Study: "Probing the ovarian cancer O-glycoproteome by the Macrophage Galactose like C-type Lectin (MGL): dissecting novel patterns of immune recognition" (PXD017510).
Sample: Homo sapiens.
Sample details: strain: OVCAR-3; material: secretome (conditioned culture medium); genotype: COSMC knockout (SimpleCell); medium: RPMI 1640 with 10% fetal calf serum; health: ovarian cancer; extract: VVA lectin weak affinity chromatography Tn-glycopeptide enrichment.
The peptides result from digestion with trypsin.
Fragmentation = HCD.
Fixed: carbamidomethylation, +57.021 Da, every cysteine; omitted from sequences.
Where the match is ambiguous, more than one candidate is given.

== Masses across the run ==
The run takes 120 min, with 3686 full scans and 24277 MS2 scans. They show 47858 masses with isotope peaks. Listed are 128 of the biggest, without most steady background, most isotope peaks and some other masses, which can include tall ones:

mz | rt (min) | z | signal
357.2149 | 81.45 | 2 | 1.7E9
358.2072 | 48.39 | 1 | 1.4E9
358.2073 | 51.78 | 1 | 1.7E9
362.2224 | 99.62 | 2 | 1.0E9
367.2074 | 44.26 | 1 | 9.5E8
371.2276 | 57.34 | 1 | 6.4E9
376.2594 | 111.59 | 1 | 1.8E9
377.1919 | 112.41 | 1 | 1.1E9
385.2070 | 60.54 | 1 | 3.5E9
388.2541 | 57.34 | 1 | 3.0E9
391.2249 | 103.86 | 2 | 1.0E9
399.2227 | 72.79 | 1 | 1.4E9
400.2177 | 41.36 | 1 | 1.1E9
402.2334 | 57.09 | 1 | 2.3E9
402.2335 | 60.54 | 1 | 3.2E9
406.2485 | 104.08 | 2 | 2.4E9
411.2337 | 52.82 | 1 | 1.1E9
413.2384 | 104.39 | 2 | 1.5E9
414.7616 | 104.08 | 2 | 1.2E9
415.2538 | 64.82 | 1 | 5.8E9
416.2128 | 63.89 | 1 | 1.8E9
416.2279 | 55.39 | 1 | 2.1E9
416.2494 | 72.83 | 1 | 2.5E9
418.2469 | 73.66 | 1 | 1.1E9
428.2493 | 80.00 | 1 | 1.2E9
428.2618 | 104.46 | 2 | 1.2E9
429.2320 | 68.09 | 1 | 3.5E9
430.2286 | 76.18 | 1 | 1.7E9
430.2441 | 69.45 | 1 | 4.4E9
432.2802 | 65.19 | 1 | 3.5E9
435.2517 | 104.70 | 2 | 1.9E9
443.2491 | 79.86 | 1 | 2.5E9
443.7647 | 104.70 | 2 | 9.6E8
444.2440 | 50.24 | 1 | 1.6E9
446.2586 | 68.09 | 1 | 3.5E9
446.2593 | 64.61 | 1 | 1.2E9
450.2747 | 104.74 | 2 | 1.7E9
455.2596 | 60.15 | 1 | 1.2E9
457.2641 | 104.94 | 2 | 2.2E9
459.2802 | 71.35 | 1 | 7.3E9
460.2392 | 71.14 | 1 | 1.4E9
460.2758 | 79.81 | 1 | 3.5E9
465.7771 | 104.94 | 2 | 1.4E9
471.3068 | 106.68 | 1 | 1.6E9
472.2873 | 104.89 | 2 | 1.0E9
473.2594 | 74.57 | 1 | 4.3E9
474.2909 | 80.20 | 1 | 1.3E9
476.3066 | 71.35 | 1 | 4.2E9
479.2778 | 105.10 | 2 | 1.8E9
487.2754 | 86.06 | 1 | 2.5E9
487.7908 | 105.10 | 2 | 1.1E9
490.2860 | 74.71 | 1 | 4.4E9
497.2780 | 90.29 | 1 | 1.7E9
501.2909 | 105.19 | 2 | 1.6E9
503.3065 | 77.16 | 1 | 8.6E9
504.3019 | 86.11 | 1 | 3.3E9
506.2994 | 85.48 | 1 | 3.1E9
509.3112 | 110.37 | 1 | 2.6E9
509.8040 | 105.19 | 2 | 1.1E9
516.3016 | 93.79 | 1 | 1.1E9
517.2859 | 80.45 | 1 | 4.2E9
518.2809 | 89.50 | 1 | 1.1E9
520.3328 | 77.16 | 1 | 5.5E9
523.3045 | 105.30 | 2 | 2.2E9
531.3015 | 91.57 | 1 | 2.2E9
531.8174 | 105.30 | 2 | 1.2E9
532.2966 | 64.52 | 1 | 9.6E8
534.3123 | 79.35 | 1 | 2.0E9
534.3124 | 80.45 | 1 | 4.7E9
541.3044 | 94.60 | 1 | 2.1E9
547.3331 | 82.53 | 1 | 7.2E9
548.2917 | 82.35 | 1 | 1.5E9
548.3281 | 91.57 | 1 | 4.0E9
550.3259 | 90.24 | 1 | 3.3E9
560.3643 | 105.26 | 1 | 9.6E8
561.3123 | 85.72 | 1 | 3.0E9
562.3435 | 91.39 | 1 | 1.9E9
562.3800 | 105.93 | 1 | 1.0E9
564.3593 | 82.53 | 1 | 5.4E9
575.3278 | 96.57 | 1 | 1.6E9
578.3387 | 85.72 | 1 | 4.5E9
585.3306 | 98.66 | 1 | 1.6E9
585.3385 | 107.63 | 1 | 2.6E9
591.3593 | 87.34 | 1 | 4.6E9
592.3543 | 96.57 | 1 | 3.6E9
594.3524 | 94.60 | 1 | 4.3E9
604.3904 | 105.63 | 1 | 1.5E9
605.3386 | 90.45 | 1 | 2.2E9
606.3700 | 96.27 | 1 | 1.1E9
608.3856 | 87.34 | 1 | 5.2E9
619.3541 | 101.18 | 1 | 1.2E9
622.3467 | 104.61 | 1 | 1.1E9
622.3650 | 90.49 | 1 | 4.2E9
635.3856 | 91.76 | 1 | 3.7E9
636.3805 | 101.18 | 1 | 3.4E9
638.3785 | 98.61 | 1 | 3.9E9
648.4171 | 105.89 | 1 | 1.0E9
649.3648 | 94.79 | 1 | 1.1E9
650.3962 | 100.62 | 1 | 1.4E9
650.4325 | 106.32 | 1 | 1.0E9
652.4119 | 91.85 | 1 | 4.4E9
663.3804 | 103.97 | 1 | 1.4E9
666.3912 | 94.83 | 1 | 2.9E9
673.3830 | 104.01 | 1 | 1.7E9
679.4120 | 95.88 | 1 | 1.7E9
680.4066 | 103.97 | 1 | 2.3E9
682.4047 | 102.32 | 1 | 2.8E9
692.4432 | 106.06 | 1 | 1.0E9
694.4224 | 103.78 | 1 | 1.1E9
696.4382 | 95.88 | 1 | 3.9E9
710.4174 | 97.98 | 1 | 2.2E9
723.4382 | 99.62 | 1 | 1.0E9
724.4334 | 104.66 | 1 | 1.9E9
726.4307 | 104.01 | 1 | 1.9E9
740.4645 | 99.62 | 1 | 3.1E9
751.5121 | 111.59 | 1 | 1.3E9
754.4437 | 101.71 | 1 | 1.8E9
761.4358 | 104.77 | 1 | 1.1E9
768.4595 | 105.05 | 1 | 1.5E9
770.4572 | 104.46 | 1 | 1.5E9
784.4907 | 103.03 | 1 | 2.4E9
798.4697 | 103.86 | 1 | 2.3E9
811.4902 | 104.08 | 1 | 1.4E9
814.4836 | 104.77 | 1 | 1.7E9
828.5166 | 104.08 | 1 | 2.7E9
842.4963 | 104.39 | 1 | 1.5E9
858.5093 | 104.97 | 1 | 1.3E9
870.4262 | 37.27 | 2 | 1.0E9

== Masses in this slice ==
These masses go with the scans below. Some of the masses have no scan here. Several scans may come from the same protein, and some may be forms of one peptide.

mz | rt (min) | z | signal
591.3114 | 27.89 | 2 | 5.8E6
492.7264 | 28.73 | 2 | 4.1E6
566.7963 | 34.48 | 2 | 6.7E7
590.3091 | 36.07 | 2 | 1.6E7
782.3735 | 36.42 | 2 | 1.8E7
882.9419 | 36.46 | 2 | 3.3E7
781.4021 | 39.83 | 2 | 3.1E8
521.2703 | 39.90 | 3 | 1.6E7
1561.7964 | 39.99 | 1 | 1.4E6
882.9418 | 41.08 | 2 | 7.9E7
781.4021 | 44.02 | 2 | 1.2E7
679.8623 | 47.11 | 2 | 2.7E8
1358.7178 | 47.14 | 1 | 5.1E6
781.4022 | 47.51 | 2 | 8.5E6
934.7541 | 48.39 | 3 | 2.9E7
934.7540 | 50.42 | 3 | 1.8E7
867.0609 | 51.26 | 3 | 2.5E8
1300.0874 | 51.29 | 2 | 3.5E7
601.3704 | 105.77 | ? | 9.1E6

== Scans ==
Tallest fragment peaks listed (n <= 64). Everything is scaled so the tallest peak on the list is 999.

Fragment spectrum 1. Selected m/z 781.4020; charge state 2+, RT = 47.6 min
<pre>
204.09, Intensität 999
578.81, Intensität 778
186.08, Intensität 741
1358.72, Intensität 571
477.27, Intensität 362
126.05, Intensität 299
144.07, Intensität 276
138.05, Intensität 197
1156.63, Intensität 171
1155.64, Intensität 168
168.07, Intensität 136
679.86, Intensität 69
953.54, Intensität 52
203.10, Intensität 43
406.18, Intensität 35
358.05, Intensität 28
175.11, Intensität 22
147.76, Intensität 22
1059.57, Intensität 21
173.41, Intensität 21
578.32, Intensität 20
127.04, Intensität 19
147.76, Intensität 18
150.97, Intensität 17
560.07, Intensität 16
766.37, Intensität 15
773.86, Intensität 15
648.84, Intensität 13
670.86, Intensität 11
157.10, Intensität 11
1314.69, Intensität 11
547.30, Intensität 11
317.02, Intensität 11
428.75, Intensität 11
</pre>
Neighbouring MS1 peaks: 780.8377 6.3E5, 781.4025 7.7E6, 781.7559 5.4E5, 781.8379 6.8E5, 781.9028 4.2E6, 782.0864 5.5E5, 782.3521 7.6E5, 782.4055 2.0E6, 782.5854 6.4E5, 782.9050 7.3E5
Annotated peaks: -
Rank 1: no confident match

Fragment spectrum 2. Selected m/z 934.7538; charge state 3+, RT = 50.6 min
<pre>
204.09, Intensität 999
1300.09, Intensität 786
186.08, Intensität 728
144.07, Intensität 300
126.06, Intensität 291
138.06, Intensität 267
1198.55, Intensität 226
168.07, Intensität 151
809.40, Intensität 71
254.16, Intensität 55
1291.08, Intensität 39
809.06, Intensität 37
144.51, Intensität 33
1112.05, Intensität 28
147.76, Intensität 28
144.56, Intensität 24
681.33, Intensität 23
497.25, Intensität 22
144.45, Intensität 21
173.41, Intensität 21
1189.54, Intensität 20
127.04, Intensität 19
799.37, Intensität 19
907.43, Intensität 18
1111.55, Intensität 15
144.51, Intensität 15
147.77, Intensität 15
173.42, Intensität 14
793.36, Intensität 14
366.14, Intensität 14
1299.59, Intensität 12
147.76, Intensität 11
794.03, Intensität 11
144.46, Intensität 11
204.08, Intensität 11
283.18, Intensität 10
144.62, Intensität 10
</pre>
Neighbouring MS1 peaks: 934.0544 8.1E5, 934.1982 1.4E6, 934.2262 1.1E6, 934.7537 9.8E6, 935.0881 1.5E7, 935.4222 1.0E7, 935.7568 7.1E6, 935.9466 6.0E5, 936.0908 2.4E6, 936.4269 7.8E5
Annotated peaks: -
Rank 1: no peptide assigned

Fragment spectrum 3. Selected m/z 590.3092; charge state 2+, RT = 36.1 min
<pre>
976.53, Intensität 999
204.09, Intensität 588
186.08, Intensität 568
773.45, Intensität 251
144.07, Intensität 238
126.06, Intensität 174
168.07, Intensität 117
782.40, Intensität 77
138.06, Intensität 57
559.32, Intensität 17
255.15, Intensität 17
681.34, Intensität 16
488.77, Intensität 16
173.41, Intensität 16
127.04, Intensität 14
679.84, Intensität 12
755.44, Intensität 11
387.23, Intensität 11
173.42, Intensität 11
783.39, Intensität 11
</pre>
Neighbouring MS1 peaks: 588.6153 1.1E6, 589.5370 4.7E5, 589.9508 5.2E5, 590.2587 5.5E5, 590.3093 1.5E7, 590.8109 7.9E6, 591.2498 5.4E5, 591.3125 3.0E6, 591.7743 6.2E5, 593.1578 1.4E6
Annotated peaks: -
Rank 1: no confident match

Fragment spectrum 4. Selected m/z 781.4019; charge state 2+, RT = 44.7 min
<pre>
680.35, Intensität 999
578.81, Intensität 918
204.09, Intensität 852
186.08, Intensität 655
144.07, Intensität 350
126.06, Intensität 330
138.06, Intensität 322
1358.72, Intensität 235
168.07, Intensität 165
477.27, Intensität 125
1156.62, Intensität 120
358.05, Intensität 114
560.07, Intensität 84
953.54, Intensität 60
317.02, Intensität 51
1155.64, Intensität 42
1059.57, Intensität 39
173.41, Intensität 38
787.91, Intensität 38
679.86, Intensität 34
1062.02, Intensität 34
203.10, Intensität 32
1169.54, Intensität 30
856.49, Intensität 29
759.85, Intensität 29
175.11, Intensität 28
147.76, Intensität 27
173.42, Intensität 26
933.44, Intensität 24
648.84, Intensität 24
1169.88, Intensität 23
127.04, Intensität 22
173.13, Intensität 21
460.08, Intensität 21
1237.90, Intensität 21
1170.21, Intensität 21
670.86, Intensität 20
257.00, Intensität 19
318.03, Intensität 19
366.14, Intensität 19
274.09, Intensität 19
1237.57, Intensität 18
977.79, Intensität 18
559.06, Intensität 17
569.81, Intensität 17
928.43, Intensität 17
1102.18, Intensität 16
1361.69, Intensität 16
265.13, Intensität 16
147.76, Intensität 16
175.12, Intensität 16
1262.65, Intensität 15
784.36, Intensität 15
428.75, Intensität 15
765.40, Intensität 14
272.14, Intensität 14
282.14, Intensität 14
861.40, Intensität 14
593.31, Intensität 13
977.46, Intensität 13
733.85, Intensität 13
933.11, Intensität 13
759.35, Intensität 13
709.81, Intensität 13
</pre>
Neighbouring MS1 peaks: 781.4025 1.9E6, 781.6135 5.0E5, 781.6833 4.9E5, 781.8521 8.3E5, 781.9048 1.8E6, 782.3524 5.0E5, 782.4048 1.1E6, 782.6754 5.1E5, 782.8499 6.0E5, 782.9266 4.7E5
Annotated peaks: -
Rank 1: none found

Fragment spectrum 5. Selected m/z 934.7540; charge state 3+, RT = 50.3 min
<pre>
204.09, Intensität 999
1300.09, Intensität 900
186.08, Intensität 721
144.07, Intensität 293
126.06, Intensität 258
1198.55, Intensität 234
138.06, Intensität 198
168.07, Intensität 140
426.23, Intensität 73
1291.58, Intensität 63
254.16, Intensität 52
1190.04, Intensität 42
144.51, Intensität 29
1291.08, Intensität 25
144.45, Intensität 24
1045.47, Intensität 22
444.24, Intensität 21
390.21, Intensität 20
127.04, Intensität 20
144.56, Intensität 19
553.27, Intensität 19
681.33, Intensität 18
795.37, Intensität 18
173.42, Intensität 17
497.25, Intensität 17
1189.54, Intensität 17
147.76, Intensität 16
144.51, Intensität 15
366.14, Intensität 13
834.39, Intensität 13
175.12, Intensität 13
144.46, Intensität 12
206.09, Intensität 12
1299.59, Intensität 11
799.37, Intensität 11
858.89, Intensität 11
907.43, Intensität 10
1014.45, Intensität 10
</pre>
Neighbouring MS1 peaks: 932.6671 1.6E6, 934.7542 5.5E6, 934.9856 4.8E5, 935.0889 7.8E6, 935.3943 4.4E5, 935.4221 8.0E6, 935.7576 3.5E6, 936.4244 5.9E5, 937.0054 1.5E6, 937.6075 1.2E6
Annotated peaks:
175.12  y1
254.16  b2
390.21  y3
497.25  b5
553.27  y4
681.33  b7
795.37  y6
907.43  b9
1045.47  y8
Rank 1: RPGGEPSPEGT(hexnac)T(hexnac)GQSYNQYSQR
Match confidence: 30%
Other candidates: another sequence or form - 70%

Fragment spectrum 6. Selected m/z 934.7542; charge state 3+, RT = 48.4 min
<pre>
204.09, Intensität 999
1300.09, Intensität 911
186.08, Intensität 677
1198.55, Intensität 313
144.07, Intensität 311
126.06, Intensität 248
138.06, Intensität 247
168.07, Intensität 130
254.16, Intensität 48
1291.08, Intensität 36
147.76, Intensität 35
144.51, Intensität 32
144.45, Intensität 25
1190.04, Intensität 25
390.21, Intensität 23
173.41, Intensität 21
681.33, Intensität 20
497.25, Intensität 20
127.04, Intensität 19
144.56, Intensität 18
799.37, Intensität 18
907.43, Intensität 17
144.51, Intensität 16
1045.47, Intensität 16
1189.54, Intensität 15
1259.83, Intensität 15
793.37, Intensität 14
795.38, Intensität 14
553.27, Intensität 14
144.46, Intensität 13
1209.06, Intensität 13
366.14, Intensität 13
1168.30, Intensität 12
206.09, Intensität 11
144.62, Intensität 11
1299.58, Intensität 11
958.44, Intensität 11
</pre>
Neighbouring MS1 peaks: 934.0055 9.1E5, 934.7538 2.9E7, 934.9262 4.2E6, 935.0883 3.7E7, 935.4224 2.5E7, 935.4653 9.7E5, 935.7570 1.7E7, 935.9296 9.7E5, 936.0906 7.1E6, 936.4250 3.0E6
Annotated peaks: -
Rank 1: unassigned

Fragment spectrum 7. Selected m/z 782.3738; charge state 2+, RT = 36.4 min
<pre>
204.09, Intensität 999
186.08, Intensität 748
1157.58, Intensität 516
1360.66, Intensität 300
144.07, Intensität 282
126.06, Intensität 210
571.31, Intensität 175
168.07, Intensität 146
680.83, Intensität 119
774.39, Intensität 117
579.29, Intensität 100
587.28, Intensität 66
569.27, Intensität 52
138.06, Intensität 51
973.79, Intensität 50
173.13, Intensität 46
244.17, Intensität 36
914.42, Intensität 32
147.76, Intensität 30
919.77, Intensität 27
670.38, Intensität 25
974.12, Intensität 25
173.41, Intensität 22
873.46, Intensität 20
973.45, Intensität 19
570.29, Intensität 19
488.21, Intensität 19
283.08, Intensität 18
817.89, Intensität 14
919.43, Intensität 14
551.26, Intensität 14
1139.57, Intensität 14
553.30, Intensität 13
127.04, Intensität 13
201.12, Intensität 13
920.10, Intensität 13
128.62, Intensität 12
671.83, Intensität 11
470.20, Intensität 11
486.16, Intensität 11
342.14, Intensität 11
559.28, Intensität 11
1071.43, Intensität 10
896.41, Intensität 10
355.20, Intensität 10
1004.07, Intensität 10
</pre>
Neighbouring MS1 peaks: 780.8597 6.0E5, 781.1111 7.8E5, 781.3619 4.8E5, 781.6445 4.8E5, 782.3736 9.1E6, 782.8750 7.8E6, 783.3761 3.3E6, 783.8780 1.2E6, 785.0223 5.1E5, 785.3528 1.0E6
Annotated peaks: -
Rank 1: unknown

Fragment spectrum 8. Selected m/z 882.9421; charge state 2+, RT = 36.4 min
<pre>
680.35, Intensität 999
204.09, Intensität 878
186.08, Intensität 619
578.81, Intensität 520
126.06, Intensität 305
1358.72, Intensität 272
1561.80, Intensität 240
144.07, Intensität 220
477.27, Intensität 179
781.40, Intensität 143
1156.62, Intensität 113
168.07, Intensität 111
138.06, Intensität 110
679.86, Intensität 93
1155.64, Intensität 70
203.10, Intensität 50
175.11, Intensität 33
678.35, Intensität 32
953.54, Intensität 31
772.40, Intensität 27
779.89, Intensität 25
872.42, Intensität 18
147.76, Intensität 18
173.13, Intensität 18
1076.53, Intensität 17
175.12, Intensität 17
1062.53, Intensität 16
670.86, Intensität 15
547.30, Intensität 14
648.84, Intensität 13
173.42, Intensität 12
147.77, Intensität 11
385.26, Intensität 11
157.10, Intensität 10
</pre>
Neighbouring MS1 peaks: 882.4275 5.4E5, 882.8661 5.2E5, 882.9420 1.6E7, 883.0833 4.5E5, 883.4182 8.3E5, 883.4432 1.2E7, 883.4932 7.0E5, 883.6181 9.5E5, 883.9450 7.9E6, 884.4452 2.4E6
Annotated peaks: -
Rank 1: no confident match

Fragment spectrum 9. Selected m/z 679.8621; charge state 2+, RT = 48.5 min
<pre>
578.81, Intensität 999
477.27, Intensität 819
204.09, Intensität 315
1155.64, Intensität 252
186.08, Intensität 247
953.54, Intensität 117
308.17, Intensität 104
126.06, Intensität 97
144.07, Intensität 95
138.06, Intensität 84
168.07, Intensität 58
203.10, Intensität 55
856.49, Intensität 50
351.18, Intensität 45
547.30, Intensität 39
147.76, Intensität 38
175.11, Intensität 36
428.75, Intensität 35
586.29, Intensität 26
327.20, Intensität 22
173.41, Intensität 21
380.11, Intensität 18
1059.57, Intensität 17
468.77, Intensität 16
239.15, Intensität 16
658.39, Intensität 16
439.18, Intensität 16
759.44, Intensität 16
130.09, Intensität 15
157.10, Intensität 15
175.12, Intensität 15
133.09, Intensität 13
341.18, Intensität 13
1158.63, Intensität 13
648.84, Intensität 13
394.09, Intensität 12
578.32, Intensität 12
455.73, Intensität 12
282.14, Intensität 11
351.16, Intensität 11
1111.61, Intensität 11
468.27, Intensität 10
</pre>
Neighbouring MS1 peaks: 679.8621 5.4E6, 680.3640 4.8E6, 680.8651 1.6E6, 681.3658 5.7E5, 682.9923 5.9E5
Annotated peaks:
138.06  oxonium HexNAc fragment
144.07  oxonium HexNAc fragment
168.07  oxonium HexNAc-2H2O
175.11  a2
175.12  y1
186.08  oxonium HexNAc-H2O
203.10  b2
204.09  oxonium HexNAc
282.14  b3-H2O
428.75  y8 2+
468.27  y9-H2O 2+
477.27  y9 2+
578.32  Y0 2+
658.39  y6
759.44  y7
856.49  y8
953.54  y9
1155.64  Y0
Rank 1: TTPPTTATPIR plus O-linked sugar of composition HexNAc1 (+203.079 Da), site not determined
Match confidence: 90%

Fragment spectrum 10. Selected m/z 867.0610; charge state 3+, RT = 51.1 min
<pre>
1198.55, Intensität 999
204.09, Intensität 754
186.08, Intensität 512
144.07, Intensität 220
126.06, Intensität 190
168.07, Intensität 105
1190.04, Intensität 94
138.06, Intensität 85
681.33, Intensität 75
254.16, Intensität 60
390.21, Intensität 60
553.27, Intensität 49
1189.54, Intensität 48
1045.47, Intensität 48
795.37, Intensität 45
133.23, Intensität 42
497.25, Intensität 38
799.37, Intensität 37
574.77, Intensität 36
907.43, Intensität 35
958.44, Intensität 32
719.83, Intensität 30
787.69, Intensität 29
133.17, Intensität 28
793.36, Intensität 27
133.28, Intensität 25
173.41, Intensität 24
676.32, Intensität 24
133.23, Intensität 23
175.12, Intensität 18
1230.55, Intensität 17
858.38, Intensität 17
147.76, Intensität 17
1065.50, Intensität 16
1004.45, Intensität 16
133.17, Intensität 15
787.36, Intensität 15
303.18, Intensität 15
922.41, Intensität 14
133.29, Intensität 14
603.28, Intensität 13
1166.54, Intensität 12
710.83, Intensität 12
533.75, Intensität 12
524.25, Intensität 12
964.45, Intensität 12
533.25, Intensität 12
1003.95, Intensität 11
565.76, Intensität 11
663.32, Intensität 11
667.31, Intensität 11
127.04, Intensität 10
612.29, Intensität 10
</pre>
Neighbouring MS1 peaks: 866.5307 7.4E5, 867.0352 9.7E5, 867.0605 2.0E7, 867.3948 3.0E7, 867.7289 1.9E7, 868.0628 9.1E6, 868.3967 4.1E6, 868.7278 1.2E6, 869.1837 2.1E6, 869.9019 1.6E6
Annotated peaks:
138.06  oxonium HexNAc fragment
144.07  oxonium HexNAc fragment
168.07  oxonium HexNAc-2H2O
175.12  y1
186.08  oxonium HexNAc-H2O
204.09  oxonium HexNAc
254.16  b2
303.18  y2
390.21  y3
497.25  b5
524.25  b11-H2O 2+
533.25  b11 2+
533.75  b11 2+ 13C
553.27  y4
574.77  b12-H2O 2+
603.28  b13-H2O 2+
612.29  b13 2+
663.32  b7-H2O
667.31  b14-H2O 2+
676.32  b14 2+
681.33  b7
710.83  b15-H2O 2+
719.83  b15 2+
795.37  y6
799.37  Y0 3+
858.38  b17 2+
907.43  b9
922.41  b18 2+
958.44  y7
964.45  b10
1003.95  b19 2+
1004.45  b19 2+ 13C
1045.47  y8
1065.50  b11
1166.54  b12
1198.55  Y0 2+
1230.55  y10
Rank 1: RPGGEPSPEGTTGQSYNQYSQR with O-linked sugar of composition HexNAc1 (+203.079 Da) (unlocalised)
Match confidence: 90%

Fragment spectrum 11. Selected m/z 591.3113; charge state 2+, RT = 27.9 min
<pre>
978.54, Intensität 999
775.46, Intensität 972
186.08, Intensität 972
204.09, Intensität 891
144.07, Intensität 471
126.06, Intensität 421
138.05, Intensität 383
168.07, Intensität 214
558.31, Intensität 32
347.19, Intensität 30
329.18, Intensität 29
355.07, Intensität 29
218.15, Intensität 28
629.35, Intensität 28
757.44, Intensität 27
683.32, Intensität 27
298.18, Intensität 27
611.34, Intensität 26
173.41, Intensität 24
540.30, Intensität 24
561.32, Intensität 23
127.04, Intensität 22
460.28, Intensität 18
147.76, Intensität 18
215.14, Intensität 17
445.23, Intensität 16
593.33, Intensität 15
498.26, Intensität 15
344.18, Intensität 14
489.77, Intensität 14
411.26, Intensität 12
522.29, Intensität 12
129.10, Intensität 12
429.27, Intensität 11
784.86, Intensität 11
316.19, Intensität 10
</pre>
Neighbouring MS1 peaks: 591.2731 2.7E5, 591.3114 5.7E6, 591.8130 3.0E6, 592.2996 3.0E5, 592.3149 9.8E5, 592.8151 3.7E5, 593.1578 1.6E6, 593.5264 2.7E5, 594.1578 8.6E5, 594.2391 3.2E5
Annotated peaks:
129.10  y1-H2O
138.05  oxonium HexNAc fragment
144.07  oxonium HexNAc fragment
168.07  oxonium HexNAc-2H2O
186.08  oxonium HexNAc-H2O
204.09  oxonium HexNAc
215.14  b2
218.15  y2
298.18  b3-H2O
316.19  b3
329.18  y3-H2O
344.18  TLE internal
347.19  y3
411.26  b4-H2O
429.27  b4
445.23  TTLE internal
460.28  y4
489.77  Y1 2+
540.30  b5-H2O
558.31  b5
561.32  y5
611.34  b6-H2O
629.35  b6
775.46  Y0
978.54  Y1
Rank 1: LTTLEAK, carrying O-linked sugar of composition HexNAc2 (+406.159 Da) at an undetermined site
Match confidence: 90%

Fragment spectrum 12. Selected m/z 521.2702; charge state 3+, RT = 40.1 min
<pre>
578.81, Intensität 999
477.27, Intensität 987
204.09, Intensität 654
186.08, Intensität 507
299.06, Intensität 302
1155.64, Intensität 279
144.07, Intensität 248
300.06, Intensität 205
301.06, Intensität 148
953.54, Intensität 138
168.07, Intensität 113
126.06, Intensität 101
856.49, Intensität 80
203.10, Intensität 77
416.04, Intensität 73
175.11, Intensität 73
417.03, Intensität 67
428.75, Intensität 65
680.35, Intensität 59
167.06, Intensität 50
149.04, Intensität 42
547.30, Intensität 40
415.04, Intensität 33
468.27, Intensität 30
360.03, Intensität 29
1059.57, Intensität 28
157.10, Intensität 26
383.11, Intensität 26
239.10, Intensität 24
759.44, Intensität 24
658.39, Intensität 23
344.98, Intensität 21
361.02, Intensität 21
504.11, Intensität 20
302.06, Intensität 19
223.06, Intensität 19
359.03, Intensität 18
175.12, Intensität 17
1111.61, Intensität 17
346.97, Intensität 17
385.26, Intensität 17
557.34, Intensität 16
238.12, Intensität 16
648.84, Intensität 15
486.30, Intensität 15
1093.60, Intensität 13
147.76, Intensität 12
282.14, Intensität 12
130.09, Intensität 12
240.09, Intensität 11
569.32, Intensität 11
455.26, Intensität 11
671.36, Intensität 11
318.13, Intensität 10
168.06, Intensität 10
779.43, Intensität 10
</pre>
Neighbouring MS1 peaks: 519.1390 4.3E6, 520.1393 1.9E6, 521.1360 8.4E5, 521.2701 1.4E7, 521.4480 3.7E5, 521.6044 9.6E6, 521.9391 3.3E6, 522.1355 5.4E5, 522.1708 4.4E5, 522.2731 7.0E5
Annotated peaks:
175.12  y1
385.26  y3
428.75  y8 2+
468.27  y9-H2O 2+
477.27  y9 2+
486.30  y4
557.34  y5
658.39  y6
759.44  y7
856.49  y8
953.54  y9
Rank 1: T(hexnac)T(hexnac)PPTTATPIR
Match confidence: 90%

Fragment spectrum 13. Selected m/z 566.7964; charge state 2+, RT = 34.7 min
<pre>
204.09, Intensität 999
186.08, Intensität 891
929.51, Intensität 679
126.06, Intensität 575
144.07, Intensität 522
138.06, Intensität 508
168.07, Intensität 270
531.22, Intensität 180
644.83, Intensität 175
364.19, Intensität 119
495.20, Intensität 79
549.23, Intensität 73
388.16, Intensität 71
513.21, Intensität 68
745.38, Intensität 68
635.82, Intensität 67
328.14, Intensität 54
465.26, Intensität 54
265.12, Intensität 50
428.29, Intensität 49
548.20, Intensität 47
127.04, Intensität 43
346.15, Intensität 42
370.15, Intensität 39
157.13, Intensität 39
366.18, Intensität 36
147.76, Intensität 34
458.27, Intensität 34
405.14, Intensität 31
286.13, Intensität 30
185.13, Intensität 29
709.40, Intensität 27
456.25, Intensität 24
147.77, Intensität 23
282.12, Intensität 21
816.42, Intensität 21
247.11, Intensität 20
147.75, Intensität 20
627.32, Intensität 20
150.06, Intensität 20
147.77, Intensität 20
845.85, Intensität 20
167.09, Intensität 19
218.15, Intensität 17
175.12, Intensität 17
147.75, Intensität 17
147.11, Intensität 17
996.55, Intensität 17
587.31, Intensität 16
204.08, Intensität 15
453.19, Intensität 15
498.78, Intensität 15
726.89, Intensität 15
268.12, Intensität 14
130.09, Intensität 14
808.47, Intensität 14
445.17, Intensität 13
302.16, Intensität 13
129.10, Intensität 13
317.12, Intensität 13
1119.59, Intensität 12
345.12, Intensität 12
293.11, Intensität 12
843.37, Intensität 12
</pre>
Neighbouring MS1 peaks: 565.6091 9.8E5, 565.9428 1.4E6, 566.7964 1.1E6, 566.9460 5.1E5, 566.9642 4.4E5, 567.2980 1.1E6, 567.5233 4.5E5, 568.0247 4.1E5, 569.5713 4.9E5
Annotated peaks:
138.06  oxonium HexNAc fragment
144.07  oxonium HexNAc fragment
157.13  a2
168.07  oxonium HexNAc-2H2O
175.12  y1
185.13  b2
186.08  oxonium HexNAc-H2O
204.09  oxonium HexNAc
364.19  y7-H2O 2+
458.27  y4
465.26  Y0 2+
587.31  y5
745.38  y7
816.42  y8
929.51  Y0
Rank 1: LAGTESPVR plus O-linked sugar of composition HexNAc1 (+203.079 Da), site not determined
Match confidence: 90%

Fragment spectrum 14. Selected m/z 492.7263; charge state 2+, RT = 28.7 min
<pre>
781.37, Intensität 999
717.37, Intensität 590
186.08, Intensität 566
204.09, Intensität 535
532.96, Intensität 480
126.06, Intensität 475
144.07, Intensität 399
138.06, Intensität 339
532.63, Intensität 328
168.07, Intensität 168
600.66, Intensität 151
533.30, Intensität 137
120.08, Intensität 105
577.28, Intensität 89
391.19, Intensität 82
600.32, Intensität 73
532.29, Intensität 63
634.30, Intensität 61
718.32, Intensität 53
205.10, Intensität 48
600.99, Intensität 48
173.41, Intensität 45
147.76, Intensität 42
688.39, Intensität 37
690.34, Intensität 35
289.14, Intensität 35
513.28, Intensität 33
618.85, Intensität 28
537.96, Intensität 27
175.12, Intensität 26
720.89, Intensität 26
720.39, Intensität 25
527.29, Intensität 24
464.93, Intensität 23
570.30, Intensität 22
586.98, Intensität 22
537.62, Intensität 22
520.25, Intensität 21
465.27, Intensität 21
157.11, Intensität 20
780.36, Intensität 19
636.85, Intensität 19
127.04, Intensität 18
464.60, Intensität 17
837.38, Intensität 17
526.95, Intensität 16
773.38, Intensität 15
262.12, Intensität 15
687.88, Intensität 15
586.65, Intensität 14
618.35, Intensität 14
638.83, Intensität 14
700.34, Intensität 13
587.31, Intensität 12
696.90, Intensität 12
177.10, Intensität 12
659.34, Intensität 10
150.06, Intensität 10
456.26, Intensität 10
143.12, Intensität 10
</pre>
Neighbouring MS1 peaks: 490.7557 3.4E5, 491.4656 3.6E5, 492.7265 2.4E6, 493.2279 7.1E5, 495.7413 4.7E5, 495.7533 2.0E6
Annotated peaks:
120.08  immonium F
138.06  oxonium HexNAc fragment
144.07  oxonium HexNAc fragment
157.11  y1-H2O
168.07  oxonium HexNAc-2H2O
175.12  y1
177.10  a2
186.08  oxonium HexNAc-H2O
204.09  oxonium HexNAc
205.10  b2
262.12  b3
289.14  y5 2+
391.19  Y0 2+
456.26  y4-CH4SO
513.28  y5-CH4SO
520.25  y4
570.30  y6-CH4SO
577.28  y5
634.30  y6
781.37  Y0
Rank 1: FGGPM(ox)T(O-HexNAc1)R
Match confidence: 90%

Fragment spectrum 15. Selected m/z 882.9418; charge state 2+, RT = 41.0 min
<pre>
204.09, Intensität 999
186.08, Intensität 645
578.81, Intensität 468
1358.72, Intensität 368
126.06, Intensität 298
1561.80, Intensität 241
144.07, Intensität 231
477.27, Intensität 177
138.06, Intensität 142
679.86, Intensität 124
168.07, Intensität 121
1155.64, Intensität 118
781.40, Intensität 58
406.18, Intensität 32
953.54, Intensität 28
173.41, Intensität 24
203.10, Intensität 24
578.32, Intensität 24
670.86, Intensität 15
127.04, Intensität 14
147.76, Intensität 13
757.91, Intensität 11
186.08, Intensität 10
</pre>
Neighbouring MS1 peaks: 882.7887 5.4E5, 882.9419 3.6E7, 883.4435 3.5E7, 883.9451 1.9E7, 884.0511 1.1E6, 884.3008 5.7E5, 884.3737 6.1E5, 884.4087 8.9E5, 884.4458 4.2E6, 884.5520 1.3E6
Annotated peaks: -
Rank 1: unassigned

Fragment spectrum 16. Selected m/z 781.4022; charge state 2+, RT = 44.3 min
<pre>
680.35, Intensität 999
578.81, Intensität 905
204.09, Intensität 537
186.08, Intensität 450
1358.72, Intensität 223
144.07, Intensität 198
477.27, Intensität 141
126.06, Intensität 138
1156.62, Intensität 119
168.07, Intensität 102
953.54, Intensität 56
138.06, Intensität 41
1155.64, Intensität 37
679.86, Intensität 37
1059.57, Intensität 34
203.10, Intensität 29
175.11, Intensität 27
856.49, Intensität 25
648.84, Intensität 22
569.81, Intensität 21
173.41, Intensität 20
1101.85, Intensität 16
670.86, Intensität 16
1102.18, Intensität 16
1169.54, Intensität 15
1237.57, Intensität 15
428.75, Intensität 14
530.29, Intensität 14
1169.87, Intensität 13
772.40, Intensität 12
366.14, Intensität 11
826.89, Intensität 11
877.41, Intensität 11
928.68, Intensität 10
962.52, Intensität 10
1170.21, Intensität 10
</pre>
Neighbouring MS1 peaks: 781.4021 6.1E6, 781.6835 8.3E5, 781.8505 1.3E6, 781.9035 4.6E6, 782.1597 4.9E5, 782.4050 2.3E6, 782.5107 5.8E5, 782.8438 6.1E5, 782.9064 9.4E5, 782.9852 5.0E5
Annotated peaks:
530.29  y8 2+
569.81  y9-H2O 2+
578.81  y9 2+
772.40  prec-H2O 2+
962.52  y7
1059.57  y8
1156.62  y9
Rank 1: TT(hexnac)PPT(hexnac)TATPIR
Match confidence: 10%
Other candidates: TT(hexnac)PPTT(hexnac)ATPIR - 10%; TT(hexnac)PPTTAT(hexnac)PIR - 5%; another sequence or form - 75%

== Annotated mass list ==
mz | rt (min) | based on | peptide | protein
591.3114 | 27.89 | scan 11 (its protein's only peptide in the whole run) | LTTLEAK + O-linked sugar of composition HexNAc2 (+406.159 Da) (site open) | COL26A1 (or a close relative) (rests on one peptide)
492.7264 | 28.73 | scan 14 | FGGPM(ox)T(O-HexNAc1)R | MENT
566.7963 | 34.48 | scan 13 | LAGTESPVR with O-linked sugar of composition HexNAc1 (+203.079 Da); the site is not settled | TFRC
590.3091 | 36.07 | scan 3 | unknown | -
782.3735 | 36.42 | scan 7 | unknown | -
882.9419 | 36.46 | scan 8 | unknown | -
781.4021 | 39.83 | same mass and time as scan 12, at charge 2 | T(hexnac)T(hexnac)PPTTATPIR | FN1
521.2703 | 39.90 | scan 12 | T(hexnac)T(hexnac)PPTTATPIR | FN1
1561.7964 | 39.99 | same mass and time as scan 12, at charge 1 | T(hexnac)T(hexnac)PPTTATPIR | FN1
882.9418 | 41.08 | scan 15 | unknown | -
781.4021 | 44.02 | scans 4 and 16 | TT(hexnac)PPT(hexnac)TATPIR (only a guess) | FN1, if the peptide is right
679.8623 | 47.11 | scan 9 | TTPPTTATPIR and O-linked sugar of composition HexNAc1 (+203.079 Da), position not fixed by the fragments | FN1
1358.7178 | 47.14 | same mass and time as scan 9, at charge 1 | TTPPTTATPIR with O-linked sugar of composition HexNAc1 (+203.079 Da); the site is not settled | FN1
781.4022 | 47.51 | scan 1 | unknown | -
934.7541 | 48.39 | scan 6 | unknown | -
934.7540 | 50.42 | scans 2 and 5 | RPGGEPSPEGT(hexnac)T(hexnac)GQSYNQYSQR (only a guess) | FN1, if the peptide is right
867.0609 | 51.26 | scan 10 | RPGGEPSPEGTTGQSYNQYSQR, carrying O-linked sugar of composition HexNAc1 (+203.079 Da) at an undetermined site | FN1
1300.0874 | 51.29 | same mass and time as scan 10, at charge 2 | RPGGEPSPEGTTGQSYNQYSQR, carrying O-linked sugar of composition HexNAc1 (+203.079 Da) at an undetermined site | FN1
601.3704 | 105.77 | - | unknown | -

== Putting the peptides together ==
- Scans 9, 10 and 12: 2 peptides of Fibronectin (FN1, P02751). These scans cover residues 2151-2161 and 2426-2447 of its 2477 residues. Scans 5 and 16 may belong here too.